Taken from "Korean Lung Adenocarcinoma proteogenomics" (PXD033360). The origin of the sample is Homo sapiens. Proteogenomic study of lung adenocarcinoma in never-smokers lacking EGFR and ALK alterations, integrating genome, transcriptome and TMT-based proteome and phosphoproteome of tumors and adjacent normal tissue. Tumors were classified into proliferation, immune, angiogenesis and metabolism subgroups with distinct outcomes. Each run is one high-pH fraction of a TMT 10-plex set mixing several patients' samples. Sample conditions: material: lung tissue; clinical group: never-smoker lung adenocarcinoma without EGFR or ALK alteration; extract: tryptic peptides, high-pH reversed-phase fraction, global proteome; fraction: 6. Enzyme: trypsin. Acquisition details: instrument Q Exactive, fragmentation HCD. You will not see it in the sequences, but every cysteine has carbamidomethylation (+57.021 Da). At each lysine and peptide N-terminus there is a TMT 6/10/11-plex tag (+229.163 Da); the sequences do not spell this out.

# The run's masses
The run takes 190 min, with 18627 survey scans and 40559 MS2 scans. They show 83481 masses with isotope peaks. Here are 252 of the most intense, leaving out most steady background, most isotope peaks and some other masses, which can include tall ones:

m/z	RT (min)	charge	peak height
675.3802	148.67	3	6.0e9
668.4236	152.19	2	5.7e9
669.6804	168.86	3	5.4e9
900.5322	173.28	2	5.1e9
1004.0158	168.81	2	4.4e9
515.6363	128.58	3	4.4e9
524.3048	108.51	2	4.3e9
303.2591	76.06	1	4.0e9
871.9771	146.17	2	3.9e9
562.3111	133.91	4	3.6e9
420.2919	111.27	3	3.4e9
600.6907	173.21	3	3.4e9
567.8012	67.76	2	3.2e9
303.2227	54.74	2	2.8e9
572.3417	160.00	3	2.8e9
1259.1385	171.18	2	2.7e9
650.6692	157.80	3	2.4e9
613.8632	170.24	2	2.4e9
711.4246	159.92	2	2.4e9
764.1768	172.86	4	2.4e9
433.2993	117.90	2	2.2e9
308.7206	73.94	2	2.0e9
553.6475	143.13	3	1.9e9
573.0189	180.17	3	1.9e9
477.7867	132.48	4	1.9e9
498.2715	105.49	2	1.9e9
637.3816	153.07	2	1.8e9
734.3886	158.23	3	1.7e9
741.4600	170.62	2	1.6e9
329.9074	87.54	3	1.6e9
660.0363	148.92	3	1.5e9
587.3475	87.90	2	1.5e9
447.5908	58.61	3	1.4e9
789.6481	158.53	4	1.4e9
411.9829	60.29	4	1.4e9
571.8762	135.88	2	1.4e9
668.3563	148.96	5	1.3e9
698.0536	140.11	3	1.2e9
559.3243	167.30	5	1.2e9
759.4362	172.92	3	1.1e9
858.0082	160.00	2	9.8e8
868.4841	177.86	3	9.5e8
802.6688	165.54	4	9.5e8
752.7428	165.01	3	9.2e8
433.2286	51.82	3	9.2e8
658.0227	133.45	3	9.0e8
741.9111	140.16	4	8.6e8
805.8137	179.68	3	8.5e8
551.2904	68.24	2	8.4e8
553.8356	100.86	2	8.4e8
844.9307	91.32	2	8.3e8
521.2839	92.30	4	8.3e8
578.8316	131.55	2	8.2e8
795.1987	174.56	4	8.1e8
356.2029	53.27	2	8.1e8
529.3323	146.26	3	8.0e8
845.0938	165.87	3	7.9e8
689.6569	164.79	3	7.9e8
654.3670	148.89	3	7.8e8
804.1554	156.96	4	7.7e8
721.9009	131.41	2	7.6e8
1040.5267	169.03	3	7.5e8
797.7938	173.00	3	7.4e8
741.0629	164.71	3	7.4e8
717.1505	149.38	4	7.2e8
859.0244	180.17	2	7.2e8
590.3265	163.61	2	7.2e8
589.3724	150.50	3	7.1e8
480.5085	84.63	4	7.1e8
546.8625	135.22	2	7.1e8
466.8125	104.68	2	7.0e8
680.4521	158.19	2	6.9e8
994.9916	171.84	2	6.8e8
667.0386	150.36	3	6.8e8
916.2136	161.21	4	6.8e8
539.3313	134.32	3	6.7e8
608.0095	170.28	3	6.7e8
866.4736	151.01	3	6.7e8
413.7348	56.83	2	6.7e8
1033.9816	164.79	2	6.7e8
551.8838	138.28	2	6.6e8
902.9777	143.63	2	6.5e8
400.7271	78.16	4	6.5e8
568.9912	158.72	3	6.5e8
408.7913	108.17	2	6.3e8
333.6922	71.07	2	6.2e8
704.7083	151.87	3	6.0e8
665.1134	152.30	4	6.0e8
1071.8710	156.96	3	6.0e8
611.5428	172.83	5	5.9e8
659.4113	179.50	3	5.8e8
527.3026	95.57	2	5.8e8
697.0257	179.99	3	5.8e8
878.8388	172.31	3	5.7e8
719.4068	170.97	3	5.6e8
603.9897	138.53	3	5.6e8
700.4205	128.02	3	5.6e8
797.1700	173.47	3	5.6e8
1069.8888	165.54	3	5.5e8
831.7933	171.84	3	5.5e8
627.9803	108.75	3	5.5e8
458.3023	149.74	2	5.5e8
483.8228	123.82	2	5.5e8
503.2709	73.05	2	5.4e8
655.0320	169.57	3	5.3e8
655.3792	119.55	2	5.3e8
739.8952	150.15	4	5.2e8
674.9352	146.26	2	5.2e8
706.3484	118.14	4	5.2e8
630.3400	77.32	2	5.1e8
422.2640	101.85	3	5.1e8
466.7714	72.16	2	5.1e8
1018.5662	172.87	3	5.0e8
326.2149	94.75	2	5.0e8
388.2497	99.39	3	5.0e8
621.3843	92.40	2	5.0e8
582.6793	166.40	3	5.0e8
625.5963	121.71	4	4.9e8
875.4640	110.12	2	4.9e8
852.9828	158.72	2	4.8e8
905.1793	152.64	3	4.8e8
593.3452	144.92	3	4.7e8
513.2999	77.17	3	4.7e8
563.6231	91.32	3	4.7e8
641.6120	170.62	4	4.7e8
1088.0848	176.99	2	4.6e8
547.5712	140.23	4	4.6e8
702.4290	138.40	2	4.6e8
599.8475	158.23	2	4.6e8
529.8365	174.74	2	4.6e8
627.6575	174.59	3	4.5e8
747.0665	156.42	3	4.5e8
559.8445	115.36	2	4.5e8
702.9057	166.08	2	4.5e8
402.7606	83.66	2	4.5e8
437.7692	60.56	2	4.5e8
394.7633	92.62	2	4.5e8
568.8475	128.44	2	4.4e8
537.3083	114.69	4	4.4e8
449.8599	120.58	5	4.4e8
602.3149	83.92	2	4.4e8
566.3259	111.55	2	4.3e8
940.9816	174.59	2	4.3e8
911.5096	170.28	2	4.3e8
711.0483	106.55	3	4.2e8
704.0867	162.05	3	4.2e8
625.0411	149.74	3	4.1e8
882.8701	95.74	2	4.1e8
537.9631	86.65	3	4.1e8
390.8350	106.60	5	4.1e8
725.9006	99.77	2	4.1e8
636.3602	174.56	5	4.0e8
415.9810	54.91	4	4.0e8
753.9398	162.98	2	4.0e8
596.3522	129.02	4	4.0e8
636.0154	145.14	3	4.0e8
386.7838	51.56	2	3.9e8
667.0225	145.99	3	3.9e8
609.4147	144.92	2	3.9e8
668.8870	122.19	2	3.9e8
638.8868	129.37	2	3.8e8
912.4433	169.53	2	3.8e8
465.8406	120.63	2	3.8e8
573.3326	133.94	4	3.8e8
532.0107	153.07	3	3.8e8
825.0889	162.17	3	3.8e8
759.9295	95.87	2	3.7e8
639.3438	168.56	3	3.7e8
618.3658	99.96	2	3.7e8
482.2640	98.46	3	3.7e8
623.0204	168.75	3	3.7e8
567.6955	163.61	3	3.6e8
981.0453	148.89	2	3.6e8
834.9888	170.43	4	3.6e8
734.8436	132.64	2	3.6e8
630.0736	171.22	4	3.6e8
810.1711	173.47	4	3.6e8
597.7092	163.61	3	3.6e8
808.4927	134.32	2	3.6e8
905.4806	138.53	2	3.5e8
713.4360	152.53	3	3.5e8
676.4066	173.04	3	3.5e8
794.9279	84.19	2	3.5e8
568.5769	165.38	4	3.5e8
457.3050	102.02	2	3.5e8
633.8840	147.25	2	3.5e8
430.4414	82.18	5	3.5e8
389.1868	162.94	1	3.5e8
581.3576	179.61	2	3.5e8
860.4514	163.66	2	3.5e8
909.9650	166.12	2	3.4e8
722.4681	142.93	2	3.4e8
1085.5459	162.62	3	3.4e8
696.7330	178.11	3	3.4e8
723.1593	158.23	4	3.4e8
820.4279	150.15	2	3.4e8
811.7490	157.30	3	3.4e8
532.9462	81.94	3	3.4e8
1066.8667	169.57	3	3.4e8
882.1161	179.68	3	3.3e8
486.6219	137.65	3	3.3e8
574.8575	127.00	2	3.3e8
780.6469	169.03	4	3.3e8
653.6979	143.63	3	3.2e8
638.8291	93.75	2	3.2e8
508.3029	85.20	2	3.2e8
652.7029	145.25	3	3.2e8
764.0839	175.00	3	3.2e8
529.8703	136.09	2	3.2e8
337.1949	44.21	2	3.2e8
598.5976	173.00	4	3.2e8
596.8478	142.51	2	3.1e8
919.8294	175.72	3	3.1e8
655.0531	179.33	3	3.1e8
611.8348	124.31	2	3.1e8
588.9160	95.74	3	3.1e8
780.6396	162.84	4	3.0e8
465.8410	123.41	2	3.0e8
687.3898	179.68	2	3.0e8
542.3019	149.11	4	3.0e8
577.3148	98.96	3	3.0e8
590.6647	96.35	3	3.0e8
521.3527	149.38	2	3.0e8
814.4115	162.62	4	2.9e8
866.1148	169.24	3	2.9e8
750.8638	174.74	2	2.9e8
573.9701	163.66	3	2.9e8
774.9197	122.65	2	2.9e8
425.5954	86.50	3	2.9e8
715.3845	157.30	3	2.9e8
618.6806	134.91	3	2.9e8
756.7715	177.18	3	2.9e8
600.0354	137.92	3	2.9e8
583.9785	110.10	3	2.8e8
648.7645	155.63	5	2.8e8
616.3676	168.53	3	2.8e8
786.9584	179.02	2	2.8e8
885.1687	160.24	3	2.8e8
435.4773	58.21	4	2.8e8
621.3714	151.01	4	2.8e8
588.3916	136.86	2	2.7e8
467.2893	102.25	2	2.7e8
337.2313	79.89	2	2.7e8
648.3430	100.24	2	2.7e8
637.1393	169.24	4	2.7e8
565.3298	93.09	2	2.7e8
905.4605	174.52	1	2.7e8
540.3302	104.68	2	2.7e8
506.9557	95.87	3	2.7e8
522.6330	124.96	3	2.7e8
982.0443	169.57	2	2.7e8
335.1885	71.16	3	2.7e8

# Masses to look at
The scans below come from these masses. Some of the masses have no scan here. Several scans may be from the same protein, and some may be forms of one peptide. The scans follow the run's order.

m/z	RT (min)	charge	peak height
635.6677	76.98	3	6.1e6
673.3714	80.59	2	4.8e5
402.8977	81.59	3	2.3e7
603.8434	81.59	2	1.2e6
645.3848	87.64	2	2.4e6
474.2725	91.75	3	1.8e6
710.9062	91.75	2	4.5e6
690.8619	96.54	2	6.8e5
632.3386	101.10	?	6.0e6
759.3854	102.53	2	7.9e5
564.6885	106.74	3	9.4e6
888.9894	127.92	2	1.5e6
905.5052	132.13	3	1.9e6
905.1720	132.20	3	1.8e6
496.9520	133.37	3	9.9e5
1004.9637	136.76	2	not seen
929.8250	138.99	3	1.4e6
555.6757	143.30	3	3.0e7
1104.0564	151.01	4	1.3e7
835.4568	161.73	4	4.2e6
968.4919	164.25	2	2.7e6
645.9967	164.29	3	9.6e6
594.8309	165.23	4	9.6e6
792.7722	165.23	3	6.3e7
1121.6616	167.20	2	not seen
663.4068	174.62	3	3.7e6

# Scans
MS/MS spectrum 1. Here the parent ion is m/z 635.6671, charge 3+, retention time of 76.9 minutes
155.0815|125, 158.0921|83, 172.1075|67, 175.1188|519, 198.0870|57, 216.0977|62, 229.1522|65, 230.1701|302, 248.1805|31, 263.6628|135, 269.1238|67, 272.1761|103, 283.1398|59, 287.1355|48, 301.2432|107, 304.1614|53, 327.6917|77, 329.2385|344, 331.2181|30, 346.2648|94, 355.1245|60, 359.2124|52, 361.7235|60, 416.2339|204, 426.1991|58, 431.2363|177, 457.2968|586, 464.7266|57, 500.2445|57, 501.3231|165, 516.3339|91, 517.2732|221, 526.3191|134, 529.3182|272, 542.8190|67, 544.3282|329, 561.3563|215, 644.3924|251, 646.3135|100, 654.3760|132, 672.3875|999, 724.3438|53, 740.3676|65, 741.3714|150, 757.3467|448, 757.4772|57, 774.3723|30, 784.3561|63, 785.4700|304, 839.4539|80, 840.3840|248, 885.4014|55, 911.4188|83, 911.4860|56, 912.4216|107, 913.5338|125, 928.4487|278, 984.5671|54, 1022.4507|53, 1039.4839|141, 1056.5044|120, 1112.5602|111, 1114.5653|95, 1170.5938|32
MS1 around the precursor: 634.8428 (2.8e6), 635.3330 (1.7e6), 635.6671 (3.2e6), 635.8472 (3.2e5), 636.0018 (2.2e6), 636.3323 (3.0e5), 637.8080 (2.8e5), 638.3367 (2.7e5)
Likeliest peptide: VQSQLQAM[Oxidation]QENVER (0.90)
From: Laminin subunit alpha-5 (LAMA5, O15230)
Peak annotations: 175.12 y(1), 304.16 y(2), 517.27 y(4), 646.31 y(5), 774.37 y(6), 329.24 b(1), 457.30 b(2), 544.33 b(3), 672.39 b(4), 785.47 b(5), 913.53 b(6), 984.57 b(7), 158.09 y(1)-17, 287.14 y(2)-17, 500.24 y(4)-17, 757.35 y(6)-17, 928.45 y(8)-64, 1056.50 y(9)-64, 526.32 b(3)-18, 654.38 b(4)-18, 1114.57 b(8)-17, 301.24 a(1), 516.33 a(3), 644.39 a(4), 757.48 a(5), 198.09 internal QS-18, 216.10 internal QS, 230.17 intact tag

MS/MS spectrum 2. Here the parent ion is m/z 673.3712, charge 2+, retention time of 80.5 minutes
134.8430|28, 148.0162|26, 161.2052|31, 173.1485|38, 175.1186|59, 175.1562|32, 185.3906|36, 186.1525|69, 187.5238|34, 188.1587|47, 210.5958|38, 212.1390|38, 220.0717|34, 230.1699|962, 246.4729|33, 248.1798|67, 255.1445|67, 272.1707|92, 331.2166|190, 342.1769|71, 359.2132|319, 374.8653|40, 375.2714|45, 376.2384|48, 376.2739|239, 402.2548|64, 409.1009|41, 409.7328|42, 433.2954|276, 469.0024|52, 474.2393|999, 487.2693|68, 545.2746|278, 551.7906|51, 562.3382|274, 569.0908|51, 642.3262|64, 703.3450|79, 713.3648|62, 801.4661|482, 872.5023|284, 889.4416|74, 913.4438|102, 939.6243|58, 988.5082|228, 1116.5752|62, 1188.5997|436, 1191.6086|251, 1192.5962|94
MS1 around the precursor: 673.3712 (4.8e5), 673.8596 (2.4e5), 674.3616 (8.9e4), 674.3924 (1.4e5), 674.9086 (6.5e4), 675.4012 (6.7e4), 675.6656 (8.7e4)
Likeliest peptide: EDAPAAEGK (0.99)
From: Glutamate-rich protein 5 (ERICH5, Q6P6B1)
Peak annotations: 376.27 y(1), 433.30 y(2), 562.34 y(3), 801.47 y(6), 872.50 y(7), 359.21 b(1), 474.24 b(2), 545.27 b(3), 642.33 b(4), 713.36 b(5), 913.44 b(7), 331.22 a(1), 230.17 intact tag

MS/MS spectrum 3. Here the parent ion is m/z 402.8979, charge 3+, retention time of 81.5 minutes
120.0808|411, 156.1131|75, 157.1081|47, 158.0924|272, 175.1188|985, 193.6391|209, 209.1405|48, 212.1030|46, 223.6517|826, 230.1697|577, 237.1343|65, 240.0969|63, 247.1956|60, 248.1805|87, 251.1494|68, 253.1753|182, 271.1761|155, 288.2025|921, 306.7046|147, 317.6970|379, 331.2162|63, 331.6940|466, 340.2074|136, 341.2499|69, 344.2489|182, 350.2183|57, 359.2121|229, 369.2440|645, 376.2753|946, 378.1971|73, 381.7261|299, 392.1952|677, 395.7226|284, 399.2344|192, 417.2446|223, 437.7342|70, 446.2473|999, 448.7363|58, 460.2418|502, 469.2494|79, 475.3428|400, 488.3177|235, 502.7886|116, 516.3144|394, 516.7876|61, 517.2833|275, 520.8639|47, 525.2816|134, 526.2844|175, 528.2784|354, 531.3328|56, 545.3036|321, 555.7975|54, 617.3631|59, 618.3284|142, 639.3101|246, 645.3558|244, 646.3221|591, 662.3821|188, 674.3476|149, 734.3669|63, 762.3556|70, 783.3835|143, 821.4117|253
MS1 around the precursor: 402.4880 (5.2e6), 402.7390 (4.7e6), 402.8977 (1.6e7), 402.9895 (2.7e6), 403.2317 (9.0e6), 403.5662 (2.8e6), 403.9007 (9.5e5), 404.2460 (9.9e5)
Likeliest peptide: RFEQELR (0.99)
From: Laminin subunit alpha-5 (LAMA5, O15230)
Peak annotations: 175.12 y(1), 288.20 y(2), 417.24 y(3), 545.30 y(4), 674.35 y(5), 821.41 y(6), 193.64 b(1)^2, 662.38 b(3), 331.69 b(3)^2, 395.72 b(4)^2, 460.24 b(5)^2, 516.79 b(6)^2, 157.11 y(1)-18, 158.09 y(1)-17, 271.18 y(2)-17, 399.23 y(3)-18, 528.28 y(4)-17, 516.31 b(2)-17, 645.36 b(3)-17, 120.08 immonium F, 230.17 intact tag

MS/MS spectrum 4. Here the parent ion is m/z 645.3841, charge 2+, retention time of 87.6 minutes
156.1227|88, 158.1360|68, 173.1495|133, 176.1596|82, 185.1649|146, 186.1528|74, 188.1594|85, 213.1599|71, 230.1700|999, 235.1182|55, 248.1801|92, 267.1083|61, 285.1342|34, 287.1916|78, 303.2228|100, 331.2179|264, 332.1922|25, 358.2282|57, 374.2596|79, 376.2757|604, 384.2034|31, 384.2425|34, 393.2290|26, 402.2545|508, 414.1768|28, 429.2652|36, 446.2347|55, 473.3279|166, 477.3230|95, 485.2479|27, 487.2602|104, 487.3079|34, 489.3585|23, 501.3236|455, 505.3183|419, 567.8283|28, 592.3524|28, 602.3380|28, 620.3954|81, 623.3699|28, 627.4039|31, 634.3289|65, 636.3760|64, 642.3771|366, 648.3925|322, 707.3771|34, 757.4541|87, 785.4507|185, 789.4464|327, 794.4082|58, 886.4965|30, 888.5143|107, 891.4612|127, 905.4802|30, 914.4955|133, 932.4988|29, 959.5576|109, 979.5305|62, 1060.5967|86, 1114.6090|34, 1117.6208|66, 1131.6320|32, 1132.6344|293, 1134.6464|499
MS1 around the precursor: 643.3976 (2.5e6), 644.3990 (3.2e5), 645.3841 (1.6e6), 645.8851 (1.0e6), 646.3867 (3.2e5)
Likeliest peptide: TGLFHEK (0.60)
Peak annotations: 376.28 y(1), 505.32 y(2), 642.38 y(3), 789.45 y(4), 959.56 y(6), 331.22 b(1), 501.32 b(3), 648.39 b(4), 785.45 b(5), 393.23 b(5)^2, 914.50 b(6), 487.31 y(2)-18, 303.22 a(1), 473.33 a(3), 620.40 a(4), 757.45 a(5), 886.50 a(6), 636.38 prec-18^2, 267.11 internal HE, 285.13 internal FH, 414.18 internal FHE, 230.17 intact tag

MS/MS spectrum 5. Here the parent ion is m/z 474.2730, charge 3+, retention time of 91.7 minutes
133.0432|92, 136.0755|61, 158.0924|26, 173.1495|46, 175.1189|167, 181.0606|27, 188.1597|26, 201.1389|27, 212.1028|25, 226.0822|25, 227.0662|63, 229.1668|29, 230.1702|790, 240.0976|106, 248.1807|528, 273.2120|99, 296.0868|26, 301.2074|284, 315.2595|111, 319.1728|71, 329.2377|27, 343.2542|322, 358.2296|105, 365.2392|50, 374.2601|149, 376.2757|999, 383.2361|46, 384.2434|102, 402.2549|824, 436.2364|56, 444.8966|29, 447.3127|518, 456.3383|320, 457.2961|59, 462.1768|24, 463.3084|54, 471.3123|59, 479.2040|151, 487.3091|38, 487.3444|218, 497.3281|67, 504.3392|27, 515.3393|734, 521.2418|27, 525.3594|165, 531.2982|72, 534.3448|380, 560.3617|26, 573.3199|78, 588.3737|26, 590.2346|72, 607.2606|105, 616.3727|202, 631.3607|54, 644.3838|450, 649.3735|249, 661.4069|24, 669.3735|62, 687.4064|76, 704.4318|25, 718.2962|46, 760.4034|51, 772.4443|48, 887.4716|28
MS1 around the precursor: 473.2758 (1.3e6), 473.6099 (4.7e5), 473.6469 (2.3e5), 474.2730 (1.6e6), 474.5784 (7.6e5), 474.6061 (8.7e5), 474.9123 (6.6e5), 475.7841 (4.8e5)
Likeliest peptide: ATLEQDSAK (0.99)
From: Early endosome antigen 1 (EEA1, Q15075)
Peak annotations: 376.28 y(1), 447.31 y(2), 534.34 y(3), 649.37 y(4), 301.21 b(1), 402.25 b(2), 515.34 b(3), 644.38 b(4), 772.44 b(5), 887.47 b(6), 631.36 y(4)-18, 760.40 y(5)-17, 384.24 b(2)-18, 497.33 b(3)-18, 273.21 a(1), 374.26 a(2), 487.34 a(3), 230.17 intact tag

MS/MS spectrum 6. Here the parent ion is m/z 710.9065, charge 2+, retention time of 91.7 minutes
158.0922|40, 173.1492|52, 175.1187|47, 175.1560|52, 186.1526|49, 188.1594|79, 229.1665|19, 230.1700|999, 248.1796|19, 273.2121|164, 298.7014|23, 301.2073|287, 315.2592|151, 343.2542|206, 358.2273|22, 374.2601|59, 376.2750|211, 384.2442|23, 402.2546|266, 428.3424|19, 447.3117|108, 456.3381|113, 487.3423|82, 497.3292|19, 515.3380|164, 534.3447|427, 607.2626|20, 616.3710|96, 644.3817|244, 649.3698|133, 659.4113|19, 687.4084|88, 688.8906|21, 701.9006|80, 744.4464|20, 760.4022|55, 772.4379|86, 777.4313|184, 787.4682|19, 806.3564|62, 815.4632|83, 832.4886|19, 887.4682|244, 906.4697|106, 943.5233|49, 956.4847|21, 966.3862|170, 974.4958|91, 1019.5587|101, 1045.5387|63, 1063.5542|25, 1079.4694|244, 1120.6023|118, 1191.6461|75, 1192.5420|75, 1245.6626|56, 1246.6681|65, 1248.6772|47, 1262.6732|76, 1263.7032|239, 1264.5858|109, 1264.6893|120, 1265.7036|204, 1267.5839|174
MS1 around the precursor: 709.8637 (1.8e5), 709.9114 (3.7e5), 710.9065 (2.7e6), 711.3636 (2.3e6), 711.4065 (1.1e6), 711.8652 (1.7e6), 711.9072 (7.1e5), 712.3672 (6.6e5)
Same neutral mass as scan 5, at another charge and at about the same time. Recurring here: that scan's b(3), b(4), b(5), b(6), y(1), y(2), y(3) and y(4).
Likeliest peptide: ATLEQDSAK (0.99)
From: Early endosome antigen 1 (EEA1, Q15075)
Peak annotations: 376.28 y(1), 447.31 y(2), 534.34 y(3), 649.37 y(4), 777.43 y(5), 906.47 y(6), 1019.56 y(7), 1120.60 y(8), 301.21 b(1), 402.25 b(2), 515.34 b(3), 644.38 b(4), 772.44 b(5), 887.47 b(6), 974.50 b(7), 1045.54 b(8), 760.40 y(5)-17, 384.24 b(2)-18, 497.33 b(3)-18, 956.48 b(7)-18, 273.21 a(1), 374.26 a(2), 487.34 a(3), 744.45 a(5), 701.90 prec-18^2, 230.17 intact tag

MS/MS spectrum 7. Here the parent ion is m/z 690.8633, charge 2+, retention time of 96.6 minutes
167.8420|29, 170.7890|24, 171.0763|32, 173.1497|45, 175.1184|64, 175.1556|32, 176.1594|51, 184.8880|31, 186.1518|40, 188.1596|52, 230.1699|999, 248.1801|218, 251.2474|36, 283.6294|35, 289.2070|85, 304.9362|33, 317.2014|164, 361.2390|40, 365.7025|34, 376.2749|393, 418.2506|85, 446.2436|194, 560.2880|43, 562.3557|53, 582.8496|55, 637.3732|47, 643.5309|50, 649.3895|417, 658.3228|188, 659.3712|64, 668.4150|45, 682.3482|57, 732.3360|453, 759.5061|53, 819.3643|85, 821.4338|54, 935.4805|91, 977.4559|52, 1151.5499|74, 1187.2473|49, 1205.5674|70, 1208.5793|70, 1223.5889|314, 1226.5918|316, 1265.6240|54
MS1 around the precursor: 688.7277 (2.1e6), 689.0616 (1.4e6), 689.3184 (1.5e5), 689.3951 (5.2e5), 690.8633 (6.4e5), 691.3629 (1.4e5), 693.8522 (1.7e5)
Likeliest peptide: SENGDSWK (0.99)
From: Ankyrin-2 (ANK2, Q01484)
Peak annotations: 376.27 y(1), 562.36 y(2), 649.39 y(3), 821.43 y(5), 935.48 y(6), 317.20 b(1), 446.24 b(2), 560.29 b(3), 732.34 b(5), 819.36 b(6), 289.21 a(1), 418.25 a(2), 682.35 prec-17^2, 230.17 intact tag

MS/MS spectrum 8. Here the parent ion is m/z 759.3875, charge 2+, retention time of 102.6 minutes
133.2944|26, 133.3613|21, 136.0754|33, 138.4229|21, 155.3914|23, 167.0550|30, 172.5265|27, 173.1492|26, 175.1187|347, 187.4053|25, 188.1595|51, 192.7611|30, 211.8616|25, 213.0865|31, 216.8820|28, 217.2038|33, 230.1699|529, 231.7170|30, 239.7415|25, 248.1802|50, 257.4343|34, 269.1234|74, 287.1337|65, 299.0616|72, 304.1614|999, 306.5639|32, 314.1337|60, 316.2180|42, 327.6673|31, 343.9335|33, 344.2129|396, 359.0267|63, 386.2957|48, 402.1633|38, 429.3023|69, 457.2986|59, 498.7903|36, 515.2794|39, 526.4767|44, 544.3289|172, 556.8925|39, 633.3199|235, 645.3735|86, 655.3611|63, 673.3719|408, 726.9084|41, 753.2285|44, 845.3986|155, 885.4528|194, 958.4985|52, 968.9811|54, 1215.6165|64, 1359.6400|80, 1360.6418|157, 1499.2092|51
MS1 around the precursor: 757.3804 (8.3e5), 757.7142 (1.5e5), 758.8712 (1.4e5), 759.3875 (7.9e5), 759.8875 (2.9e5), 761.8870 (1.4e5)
Likeliest peptide: NLSEPDTIDER (0.99)
From: Plastin-1 (PLS1, Q14651)
Peak annotations: 175.12 y(1), 304.16 y(2), 633.32 y(5), 845.40 y(7), 344.21 b(1), 457.30 b(2), 544.33 b(3), 673.37 b(4), 885.45 b(6), 287.13 y(2)-17, 402.16 y(3)-17, 655.36 b(4)-18, 316.22 a(1), 429.30 a(2), 645.37 a(4), 213.09 internal PD, 314.13 internal SEP, 230.17 intact tag

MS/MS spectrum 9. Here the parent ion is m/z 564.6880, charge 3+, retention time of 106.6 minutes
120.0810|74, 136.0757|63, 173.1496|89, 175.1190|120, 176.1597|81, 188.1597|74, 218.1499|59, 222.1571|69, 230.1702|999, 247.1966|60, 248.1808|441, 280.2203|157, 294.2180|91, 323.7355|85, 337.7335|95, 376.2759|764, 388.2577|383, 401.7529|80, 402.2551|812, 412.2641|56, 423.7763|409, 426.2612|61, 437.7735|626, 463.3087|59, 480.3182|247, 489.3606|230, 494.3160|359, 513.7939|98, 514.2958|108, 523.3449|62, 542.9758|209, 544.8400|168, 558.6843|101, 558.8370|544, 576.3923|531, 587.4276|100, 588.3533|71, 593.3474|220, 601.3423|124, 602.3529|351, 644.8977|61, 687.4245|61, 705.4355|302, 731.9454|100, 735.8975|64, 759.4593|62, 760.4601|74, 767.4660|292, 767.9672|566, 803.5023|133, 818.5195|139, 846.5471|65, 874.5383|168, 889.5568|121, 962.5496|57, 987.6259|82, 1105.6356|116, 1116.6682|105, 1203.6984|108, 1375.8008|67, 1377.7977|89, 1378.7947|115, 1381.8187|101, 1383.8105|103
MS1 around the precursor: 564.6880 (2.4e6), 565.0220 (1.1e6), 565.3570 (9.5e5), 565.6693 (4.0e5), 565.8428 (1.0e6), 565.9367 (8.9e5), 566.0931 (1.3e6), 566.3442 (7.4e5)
Likeliest peptide: KSEALESIK (0.99)
From: Early endosome antigen 1 (EEA1, Q15075)
Peak annotations: 376.28 y(1), 489.36 y(2), 576.39 y(3), 705.44 y(4), 818.52 y(5), 889.56 y(6), 1105.64 y(8), 587.43 b(1), 294.22 b(1)^2, 337.73 b(2)^2, 803.50 b(3), 402.26 b(3)^2, 874.54 b(4), 437.77 b(4)^2, 987.63 b(5), 494.32 b(5)^2, 1116.67 b(6), 558.84 b(6)^2, 1203.70 b(7), 602.35 b(7)^2, 687.42 y(4)-18, 593.35 b(7)-18^2, 846.55 a(4), 558.68 prec-18^3, 230.17 intact tag

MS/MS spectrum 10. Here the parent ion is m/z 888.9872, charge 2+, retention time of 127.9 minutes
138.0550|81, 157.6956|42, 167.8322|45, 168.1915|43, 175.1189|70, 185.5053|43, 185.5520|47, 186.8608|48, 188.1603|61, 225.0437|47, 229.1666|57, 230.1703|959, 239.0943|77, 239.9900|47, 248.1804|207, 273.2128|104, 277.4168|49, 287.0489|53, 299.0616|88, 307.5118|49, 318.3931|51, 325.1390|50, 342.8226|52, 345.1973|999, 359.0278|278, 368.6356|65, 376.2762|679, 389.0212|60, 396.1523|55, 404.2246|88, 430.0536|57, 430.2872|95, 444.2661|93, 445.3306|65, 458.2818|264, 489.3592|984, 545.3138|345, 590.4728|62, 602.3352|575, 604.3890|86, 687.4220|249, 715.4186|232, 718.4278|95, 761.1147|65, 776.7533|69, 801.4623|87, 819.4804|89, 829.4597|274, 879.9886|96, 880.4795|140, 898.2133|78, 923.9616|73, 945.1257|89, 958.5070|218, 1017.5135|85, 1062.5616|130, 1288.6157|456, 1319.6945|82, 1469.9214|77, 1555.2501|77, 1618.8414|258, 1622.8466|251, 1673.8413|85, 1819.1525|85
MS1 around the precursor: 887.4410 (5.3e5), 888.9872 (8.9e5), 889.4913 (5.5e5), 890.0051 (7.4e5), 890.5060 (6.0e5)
Likeliest peptide: DLSGINETNDLK (0.99)
From: Plastin-1 (PLS1, Q14651)
Peak annotations: 376.28 y(1), 489.36 y(2), 604.39 y(3), 718.43 y(4), 819.48 y(5), 1062.56 y(7), 1319.69 y(10), 345.20 b(1), 458.28 b(2), 545.31 b(3), 602.34 b(4), 715.42 b(5), 829.46 b(6), 958.51 b(7), 1288.62 b(10), 801.46 y(5)-18, 430.29 a(2), 687.42 a(5), 879.99 prec-18^2, 880.48 prec-17^2, 230.17 intact tag

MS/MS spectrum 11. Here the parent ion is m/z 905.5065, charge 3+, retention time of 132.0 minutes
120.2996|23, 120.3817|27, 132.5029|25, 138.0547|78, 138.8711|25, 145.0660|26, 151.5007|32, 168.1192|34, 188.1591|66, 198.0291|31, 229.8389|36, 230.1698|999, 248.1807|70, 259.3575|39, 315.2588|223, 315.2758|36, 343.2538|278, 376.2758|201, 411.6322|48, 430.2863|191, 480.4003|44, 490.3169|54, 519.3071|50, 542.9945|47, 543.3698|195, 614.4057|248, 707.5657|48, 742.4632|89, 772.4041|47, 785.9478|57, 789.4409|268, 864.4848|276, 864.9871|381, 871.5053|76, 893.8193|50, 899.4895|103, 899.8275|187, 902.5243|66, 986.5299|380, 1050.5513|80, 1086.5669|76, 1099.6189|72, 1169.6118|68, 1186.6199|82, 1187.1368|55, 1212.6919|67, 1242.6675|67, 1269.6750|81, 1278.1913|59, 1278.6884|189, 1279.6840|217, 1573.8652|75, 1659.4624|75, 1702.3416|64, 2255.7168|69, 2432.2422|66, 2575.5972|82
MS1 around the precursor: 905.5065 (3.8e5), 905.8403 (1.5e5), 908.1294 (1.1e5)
Likeliest peptide: LSLAQEDLISNRNQIGNQNK selected as M+1 (0.98)
From: Early endosome antigen 1 (EEA1, Q15075)
Peak annotations: 376.28 y(1), 490.32 y(2), 789.44 y(5), 902.52 y(6), 864.48 y(13)^2, 1050.55 y(16)^2, 343.25 b(1), 430.29 b(2), 543.37 b(3), 614.41 b(4), 742.46 b(5), 871.51 b(6), 986.53 b(7), 1099.62 b(8), 1212.69 b(9), 1169.61 b(19)^2, 315.26 a(1), 899.49 prec-17^3, 230.17 intact tag, 864.99 y(13)^2 iso1, 899.83 prec-17^3 iso1

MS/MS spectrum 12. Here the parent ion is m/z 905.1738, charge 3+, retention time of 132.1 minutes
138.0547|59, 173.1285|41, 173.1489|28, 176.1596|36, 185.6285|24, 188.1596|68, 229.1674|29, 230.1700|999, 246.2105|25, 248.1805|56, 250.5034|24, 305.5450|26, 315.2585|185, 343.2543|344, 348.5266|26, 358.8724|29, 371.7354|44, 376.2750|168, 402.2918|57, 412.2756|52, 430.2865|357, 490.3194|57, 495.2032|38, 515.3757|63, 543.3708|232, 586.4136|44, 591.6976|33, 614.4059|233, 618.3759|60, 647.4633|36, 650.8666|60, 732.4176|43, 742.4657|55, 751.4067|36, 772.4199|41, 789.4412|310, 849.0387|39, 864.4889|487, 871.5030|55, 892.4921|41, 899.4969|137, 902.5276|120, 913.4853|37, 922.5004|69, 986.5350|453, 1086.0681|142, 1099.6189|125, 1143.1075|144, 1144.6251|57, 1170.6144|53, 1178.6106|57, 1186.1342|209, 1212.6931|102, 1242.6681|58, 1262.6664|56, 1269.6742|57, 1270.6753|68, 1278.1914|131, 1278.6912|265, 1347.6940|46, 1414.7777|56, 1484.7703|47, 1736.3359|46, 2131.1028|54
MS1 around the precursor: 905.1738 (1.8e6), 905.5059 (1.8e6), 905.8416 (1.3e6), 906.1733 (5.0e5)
Likeliest peptide: LSLAQEDLISNRNQIGNQNK (0.99)
From: Early endosome antigen 1 (EEA1, Q15075)
Peak annotations: 376.28 y(1), 490.32 y(2), 618.38 y(3), 732.42 y(4), 789.44 y(5), 902.53 y(6), 1144.63 y(8), 650.87 y(9)^2, 1414.78 y(10), 751.41 y(11)^2, 864.49 y(13)^2, 1086.07 y(17)^2, 1186.13 y(19)^2, 343.25 b(1), 430.29 b(2), 543.37 b(3), 614.41 b(4), 742.47 b(5), 871.50 b(6), 986.54 b(7), 1099.62 b(8), 1212.69 b(9), 772.42 y(5)-17, 1484.77 y(11)-17, 913.49 y(14)-17^2, 412.28 b(2)-18, 315.26 a(1), 402.29 a(2), 515.38 a(3), 586.41 a(4), 899.50 prec-17^3, 230.17 intact tag

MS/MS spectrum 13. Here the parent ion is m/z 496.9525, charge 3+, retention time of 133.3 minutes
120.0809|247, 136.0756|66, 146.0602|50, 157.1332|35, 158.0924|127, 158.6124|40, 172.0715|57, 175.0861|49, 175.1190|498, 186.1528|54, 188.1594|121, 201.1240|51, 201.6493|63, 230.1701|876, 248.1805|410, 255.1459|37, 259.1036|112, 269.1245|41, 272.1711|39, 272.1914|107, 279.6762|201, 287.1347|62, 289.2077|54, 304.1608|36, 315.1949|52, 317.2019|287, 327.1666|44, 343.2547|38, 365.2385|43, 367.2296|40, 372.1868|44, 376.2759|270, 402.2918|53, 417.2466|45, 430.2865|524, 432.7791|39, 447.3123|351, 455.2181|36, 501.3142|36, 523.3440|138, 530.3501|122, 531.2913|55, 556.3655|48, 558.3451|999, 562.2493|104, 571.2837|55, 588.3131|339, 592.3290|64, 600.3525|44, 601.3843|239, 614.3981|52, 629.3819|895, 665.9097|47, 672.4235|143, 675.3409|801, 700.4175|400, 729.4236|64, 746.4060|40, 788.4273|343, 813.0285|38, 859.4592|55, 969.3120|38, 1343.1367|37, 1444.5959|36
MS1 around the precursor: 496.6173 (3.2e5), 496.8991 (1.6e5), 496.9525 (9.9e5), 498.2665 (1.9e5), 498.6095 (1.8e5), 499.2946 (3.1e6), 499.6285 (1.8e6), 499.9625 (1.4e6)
Likeliest peptide: SLQAALSGNLER selected as M+1 (0.99)
From: Annexin A9 (ANXA9, O76027)
Peak annotations: 175.12 y(1), 304.16 y(2), 417.25 y(3), 531.29 y(4), 588.31 y(5), 675.34 y(6), 788.43 y(7), 859.46 y(8), 317.20 b(1), 430.29 b(2), 558.35 b(3), 629.38 b(4), 700.42 b(5), 158.09 y(1)-17, 287.13 y(2)-17, 571.28 y(5)-17, 289.21 a(1), 402.29 a(2), 530.35 a(3), 601.38 a(4), 672.42 a(5), 172.07 internal GN, 201.12 internal LS, 259.10 internal SGN, 372.19 internal LSGN, 230.17 intact tag

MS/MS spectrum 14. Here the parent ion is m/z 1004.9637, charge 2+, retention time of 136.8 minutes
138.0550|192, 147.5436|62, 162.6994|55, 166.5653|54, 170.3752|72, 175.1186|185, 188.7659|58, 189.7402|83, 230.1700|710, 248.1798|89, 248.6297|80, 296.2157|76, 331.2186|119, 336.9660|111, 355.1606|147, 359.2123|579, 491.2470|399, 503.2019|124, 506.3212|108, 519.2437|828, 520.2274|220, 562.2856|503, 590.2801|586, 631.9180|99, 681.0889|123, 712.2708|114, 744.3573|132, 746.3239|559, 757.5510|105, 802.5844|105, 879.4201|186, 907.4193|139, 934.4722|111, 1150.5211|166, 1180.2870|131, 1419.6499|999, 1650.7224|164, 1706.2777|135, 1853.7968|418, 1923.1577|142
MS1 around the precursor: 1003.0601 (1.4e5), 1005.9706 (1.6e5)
Likeliest peptide: ECAPGYWGLPEQGCR (0.99)
From: Laminin subunit alpha-5 (LAMA5, O15230)
Peak annotations: 175.12 y(1), 520.23 y(4), 746.32 y(6), 1419.65 y(12), 1650.72 y(14), 359.21 b(1), 519.24 b(2), 590.28 b(3), 744.36 b(5), 907.42 b(6), 1150.52 b(8), 503.20 y(4)-17, 331.22 a(1), 491.25 a(2), 562.29 a(3), 879.42 a(6), 355.16 internal PEQ, 230.17 intact tag

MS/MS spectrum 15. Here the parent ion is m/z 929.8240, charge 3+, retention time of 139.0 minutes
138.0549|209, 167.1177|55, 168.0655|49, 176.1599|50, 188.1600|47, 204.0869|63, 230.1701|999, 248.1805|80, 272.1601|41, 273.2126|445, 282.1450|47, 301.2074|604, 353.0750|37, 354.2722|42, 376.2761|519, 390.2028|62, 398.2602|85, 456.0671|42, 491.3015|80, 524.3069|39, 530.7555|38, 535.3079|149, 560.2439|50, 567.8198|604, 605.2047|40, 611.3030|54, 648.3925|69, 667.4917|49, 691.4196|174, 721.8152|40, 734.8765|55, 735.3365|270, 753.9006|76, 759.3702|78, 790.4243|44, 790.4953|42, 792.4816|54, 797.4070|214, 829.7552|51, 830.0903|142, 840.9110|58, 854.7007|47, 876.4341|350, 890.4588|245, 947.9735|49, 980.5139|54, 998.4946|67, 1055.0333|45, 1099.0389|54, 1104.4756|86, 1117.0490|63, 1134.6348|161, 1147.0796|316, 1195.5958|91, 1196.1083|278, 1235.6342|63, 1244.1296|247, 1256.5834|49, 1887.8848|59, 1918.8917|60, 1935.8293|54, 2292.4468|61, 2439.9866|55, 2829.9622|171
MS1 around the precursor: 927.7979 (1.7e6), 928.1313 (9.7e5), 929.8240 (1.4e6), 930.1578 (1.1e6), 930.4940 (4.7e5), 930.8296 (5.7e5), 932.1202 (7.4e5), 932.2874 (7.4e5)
Likeliest peptide: APPPSLTDCIGTVDSRAESIDK (0.99)
From: Charged multivesicular body protein 5 (CHMP5, Q9NZZ3)
Peak annotations: 376.28 y(1), 491.30 y(2), 691.42 y(4), 524.31 y(7)^2, 1134.63 y(8), 567.82 y(8)^2, 753.90 y(12)^2, 890.46 y(14)^2, 947.97 y(15)^2, 998.49 y(16)^2, 1055.03 y(17)^2, 1147.08 y(19)^2, 797.41 y(20)^3, 1244.13 y(21)^2, 829.76 y(21)^3, 301.21 b(1), 398.26 b(2), 792.48 b(6), 273.21 a(1), 272.16 internal IGT, 282.15 internal PPS, 611.30 internal PPSLTD, 230.17 intact tag, 830.09 y(21)^3 iso1

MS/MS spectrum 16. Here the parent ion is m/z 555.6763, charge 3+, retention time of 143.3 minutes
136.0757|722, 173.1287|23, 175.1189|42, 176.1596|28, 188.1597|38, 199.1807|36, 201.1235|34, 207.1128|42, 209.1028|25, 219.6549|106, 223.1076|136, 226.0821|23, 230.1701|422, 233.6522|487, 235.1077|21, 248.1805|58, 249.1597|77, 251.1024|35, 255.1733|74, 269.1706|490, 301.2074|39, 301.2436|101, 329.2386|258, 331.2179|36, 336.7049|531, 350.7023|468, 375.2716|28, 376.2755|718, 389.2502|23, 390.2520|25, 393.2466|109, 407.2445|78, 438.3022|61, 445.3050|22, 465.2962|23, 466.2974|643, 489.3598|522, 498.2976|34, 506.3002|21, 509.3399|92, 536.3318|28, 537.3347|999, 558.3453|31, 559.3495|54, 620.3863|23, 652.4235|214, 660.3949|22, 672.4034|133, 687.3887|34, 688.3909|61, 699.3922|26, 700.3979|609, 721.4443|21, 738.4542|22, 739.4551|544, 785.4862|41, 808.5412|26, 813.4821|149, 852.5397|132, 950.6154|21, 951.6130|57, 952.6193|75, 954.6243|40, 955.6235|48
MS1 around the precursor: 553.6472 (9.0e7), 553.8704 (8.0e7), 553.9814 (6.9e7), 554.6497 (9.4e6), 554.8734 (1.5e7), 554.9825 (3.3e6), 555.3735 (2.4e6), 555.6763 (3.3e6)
Likeliest peptide: VHAYIISYLK (0.99)
From: EH domain-containing protein 2 (EHD2, Q9NZN4) (or a close relative)
Peak annotations: 376.28 y(1), 489.36 y(2), 652.42 y(3), 739.46 y(4), 852.54 y(5), 329.24 b(1), 466.30 b(2), 233.65 b(2)^2, 537.33 b(3), 269.17 b(3)^2, 700.40 b(4), 350.70 b(4)^2, 813.48 b(5), 407.24 b(5)^2, 721.44 y(4)-18, 498.30 b(7)-18^2, 301.24 a(1), 438.30 a(2), 509.34 a(3), 672.40 a(4), 785.49 a(5), 173.13 internal IS-28, 201.12 internal IS, 207.11 internal AY-28, 209.10 internal HA, 223.11 internal SY-28, 235.11 internal AY, 251.10 internal SY, 136.08 immonium Y, 230.17 intact tag

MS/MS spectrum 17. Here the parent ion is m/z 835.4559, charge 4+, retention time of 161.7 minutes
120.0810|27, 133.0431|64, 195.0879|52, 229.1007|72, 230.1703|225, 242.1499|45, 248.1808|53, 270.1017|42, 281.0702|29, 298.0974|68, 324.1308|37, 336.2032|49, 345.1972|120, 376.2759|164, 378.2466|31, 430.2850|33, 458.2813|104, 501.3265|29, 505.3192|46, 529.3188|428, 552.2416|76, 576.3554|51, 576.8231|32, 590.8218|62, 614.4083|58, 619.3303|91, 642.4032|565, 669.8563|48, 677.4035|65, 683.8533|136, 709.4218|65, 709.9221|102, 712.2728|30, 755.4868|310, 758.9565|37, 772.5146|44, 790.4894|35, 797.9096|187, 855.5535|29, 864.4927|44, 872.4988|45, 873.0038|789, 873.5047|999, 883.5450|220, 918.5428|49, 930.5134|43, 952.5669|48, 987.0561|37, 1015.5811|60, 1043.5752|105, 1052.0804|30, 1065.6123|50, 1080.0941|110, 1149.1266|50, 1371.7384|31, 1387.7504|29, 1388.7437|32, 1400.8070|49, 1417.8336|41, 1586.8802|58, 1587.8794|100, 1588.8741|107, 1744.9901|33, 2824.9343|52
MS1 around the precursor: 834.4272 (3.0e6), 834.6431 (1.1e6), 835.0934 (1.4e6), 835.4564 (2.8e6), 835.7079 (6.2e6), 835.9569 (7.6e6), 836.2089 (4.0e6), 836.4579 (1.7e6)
Likeliest peptide: DLAILQCHGELDPMVPVRFGALTAEK (0.99)
From: Acyl-protein thioesterase 2 (LYPLA2, O95372)
Peak annotations: 376.28 y(1), 505.32 y(2), 576.36 y(3), 677.40 y(4), 790.49 y(5), 918.54 y(7), 1065.61 y(8), 1417.83 y(11), 709.42 y(11)^2, 758.96 y(12)^2, 1744.99 y(14), 873.00 y(14)^2, 930.51 y(15)^2, 987.06 y(16)^2, 1080.09 y(18)^2, 345.20 b(1), 458.28 b(2), 529.32 b(3), 642.40 b(4), 755.49 b(5), 883.55 b(6), 1043.58 b(7), 590.82 b(8)^2, 619.33 b(9)^2, 683.85 b(10)^2, 797.91 b(12)^2, 1400.81 y(11)-17, 864.49 y(14)-17^2, 430.29 a(2), 501.33 a(3), 614.41 a(4), 855.55 a(6), 1015.58 a(7), 195.09 internal HG, 229.10 internal PM, 242.15 internal LQ, 270.10 internal CH-28, 298.10 internal CH, 324.13 internal HGE, 120.08 immonium F, 133.04 immonium C(cam), 230.17 intact tag, 709.92 y(11)^2 iso1, 873.50 y(14)^2 iso1

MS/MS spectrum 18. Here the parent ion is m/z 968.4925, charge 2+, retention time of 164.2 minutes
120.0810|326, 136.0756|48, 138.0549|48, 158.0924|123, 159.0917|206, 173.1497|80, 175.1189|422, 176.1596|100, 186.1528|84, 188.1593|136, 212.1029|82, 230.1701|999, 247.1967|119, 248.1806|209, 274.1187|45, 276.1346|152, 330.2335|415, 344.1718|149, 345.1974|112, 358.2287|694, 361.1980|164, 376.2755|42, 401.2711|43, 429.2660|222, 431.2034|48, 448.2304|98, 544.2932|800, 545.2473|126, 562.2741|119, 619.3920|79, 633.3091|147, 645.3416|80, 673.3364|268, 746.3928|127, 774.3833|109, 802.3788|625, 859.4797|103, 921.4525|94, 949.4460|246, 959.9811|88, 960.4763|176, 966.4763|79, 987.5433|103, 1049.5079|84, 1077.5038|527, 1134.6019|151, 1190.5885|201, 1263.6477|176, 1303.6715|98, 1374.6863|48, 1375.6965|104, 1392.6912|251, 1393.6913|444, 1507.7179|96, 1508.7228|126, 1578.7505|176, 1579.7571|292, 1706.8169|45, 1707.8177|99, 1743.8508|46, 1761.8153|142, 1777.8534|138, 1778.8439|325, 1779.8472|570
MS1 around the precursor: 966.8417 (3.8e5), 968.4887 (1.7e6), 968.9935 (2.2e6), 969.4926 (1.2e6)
Likeliest peptide: QADEEFQILANSWR (0.99)
From: Dolichyl-diphosphooligosaccharide--protein glycosyltransferase subunit MAGT1 (MAGT1, Q9H0U3)
Peak annotations: 175.12 y(1), 361.20 y(2), 448.23 y(3), 562.27 y(4), 633.31 y(5), 746.39 y(6), 859.48 y(7), 987.54 y(8), 1134.60 y(9), 1263.65 y(10), 1392.69 y(11), 1507.72 y(12), 1578.75 y(13), 358.23 b(1), 429.27 b(2), 544.29 b(3), 673.34 b(4), 802.38 b(5), 949.45 b(6), 1077.50 b(7), 1190.59 b(8), 1303.67 b(9), 158.09 y(1)-17, 344.17 y(2)-17, 431.20 y(3)-17, 545.25 y(4)-17, 1743.85 b(13)-18, 330.23 a(1), 401.27 a(2), 645.34 a(4), 774.38 a(5), 921.45 a(6), 1049.51 a(7), 959.98 prec-17^2, 274.12 internal SW, 276.13 internal FQ, 120.08 immonium F, 159.09 immonium W, 230.17 intact tag, 960.48 prec-17^2 iso1, 1508.72 y(12) iso1, 1579.76 y(13) iso1

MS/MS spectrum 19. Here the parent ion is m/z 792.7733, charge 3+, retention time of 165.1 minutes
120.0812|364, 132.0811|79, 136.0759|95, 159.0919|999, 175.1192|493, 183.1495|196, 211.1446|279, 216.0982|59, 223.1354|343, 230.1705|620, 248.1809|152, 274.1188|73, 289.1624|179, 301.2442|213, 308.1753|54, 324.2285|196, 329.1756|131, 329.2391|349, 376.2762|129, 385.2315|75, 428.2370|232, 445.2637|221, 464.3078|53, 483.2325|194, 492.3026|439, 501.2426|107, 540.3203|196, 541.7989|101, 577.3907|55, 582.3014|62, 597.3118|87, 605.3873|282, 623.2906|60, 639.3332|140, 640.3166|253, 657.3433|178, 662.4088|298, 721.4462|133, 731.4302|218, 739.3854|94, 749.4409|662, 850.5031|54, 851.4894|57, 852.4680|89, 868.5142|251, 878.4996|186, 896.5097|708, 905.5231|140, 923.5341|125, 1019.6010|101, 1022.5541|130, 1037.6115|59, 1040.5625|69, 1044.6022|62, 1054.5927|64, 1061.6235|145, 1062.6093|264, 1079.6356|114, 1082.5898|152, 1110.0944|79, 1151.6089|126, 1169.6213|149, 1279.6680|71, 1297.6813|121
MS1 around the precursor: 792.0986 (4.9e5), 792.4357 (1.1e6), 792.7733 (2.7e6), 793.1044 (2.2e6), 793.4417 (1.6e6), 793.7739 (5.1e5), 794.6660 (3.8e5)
Likeliest peptide: VYIGSFWSQPLLVPDNRR (0.99)
From: EH domain-containing protein 2 (EHD2, Q9NZN4)
Peak annotations: 175.12 y(1), 445.26 y(3), 223.14 y(3)^2, 657.34 y(5), 329.18 y(5)^2, 1079.64 y(9), 540.32 y(9)^2, 329.24 b(1), 492.30 b(2), 605.39 b(3), 662.41 b(4), 749.44 b(5), 896.51 b(6), 1082.59 b(7), 1169.62 b(8), 1297.68 b(9), 428.24 y(3)-17, 639.33 y(5)-18, 640.32 y(5)-17, 739.39 y(6)-17, 851.49 y(7)-18, 852.47 y(7)-17, 1061.62 y(9)-18, 1062.61 y(9)-17, 731.43 b(5)-18, 878.50 b(6)-18, 1151.61 b(8)-18, 1279.67 b(9)-18, 301.24 a(1), 464.31 a(2), 577.39 a(3), 721.45 a(5), 868.51 a(6), 1054.59 a(7), 183.15 internal PL-28, 211.14 internal PL, 216.10 internal SQ, 274.12 internal WS, 324.23 internal PLL, 483.23 internal PDNR, 120.08 immonium F, 136.08 immonium Y, 159.09 immonium W, 230.17 intact tag

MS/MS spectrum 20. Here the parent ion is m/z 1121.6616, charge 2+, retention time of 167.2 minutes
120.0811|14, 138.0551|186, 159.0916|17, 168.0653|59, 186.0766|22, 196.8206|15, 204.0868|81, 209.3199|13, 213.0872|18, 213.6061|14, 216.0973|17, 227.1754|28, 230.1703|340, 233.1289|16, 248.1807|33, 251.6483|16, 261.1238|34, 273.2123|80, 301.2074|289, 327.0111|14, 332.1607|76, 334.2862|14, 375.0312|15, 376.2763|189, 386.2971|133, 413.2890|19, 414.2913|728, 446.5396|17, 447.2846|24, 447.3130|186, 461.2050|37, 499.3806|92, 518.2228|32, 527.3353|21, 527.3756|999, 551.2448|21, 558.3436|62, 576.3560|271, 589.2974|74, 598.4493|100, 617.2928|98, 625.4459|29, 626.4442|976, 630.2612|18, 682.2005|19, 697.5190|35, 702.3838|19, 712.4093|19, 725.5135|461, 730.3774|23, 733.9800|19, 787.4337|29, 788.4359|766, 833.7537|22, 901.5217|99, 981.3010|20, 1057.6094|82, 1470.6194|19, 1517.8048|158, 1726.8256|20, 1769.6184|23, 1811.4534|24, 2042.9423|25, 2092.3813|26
Likeliest peptide: ALIVVPYAEGVIPDEAK (0.99)
From: Serine/arginine-rich splicing factor 11 (SRSF11, Q05519)
Peak annotations: 376.28 y(1), 447.31 y(2), 576.36 y(3), 788.44 y(5), 901.52 y(6), 1057.61 y(8), 1517.80 y(12), 301.21 b(1), 414.29 b(2), 527.38 b(3), 626.44 b(4), 725.51 b(5), 558.34 y(3)-18, 273.21 a(1), 386.30 a(2), 499.38 a(3), 598.45 a(4), 697.52 a(5), 213.09 internal PD, 227.18 internal LI, 233.13 internal PY-28, 261.12 internal PY, 332.16 internal PYA, 461.21 internal PYAE, 518.22 internal PYAEG, 617.29 internal PYAEGV, 230.17 intact tag

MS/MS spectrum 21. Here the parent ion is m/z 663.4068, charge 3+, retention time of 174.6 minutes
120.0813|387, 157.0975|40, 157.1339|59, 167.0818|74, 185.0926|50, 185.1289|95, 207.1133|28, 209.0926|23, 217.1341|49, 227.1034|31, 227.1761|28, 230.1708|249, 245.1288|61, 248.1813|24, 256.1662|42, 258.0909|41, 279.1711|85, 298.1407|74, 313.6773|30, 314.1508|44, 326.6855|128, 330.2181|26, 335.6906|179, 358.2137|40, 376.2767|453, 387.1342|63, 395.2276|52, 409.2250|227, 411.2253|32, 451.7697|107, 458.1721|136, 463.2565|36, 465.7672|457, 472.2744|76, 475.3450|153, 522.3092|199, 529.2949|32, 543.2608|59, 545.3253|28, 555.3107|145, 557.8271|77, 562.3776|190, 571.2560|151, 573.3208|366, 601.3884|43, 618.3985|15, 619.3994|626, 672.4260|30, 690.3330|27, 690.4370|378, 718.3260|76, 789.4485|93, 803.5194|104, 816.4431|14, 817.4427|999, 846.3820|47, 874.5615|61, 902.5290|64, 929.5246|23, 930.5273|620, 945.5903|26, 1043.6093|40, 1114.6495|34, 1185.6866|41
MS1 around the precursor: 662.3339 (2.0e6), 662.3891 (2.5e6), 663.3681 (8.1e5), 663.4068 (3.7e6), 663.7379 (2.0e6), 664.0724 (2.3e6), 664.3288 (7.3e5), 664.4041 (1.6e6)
Likeliest peptide: NGATPFILAAIAGSVK (0.90)
From: 2-5A-dependent ribonuclease (RNASEL, Q05823)
Peak annotations: 376.28 y(1), 475.35 y(2), 562.38 y(3), 619.40 y(4), 690.44 y(5), 803.52 y(6), 874.56 y(7), 945.59 y(8), 472.27 b(3), 573.32 b(4), 817.44 b(6), 930.53 b(7), 1043.61 b(8), 1114.65 b(9), 1185.69 b(10), 601.39 y(4)-18, 672.43 y(5)-18, 555.31 b(4)-18, 545.33 a(4), 789.45 a(6), 902.53 a(7), 157.13 internal LA-28, 185.13 internal LA, 217.13 internal PF-28, 227.18 internal IL, 245.13 internal PF, 256.17 internal LAA, 358.21 internal PFI, 120.08 immonium F, 230.17 intact tag

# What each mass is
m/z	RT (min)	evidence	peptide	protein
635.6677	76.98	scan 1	VQSQLQAM[Oxidation]QENVER	LAMA5
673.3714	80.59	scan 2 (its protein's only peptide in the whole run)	EDAPAAEGK	ERICH5 (rests on one peptide)
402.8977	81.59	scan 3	RFEQELR	LAMA5
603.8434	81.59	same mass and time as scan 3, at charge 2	RFEQELR	LAMA5
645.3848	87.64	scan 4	TGLFHEK (uncertain)	-
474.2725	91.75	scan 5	ATLEQDSAK	EEA1
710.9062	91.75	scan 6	ATLEQDSAK	EEA1
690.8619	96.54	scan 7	SENGDSWK	ANK2
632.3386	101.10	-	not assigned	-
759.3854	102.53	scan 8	NLSEPDTIDER	PLS1
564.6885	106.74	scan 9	KSEALESIK	EEA1
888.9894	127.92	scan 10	DLSGINETNDLK	PLS1
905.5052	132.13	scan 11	LSLAQEDLISNRNQIGNQNK selected as M+1	EEA1
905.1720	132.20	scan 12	LSLAQEDLISNRNQIGNQNK	EEA1
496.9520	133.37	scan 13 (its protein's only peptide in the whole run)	SLQAALSGNLER selected as M+1	ANXA9 (rests on one peptide)
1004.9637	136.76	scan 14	ECAPGYWGLPEQGCR	LAMA5
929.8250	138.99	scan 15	APPPSLTDCIGTVDSRAESIDK	CHMP5
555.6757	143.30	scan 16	VHAYIISYLK	EHD2 (or a close relative)
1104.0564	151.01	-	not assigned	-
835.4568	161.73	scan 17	DLAILQCHGELDPMVPVRFGALTAEK	LYPLA2
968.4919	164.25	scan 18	QADEEFQILANSWR	MAGT1
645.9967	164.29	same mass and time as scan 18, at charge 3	QADEEFQILANSWR	MAGT1
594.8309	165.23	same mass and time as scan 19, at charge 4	VYIGSFWSQPLLVPDNRR	EHD2
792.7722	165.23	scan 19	VYIGSFWSQPLLVPDNRR	EHD2
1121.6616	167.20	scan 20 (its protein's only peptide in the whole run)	ALIVVPYAEGVIPDEAK	SRSF11 (rests on one peptide)
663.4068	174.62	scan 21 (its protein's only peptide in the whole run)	NGATPFILAAIAGSVK	RNASEL (rests on one peptide)

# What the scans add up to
- Scans 1, 3 and 14: 3 peptides of Laminin subunit alpha-5 (LAMA5, O15230). These scans cover residues 2101-2115, 2646-2659 and 2965-2971 of its 3695 residues.
- Scans 5, 6, 9, 11 and 12: 3 peptides of Early endosome antigen 1 (EEA1, Q15075). These scans cover residues 791-799, 1056-1075 and 1085-1093 of its 1411 residues.
- Scans 8 and 10: 2 peptides of Plastin-1 (PLS1, Q14651). These scans cover residues 170-180 and 322-333 of its 629 residues.
- Scans 16 and 19: 2 peptides of EH domain-containing protein 2 (EHD2, Q9NZN4). These scans cover residues 252-269 and 306-315 of its 543 residues. 1 of the peptides could also come from a close relative.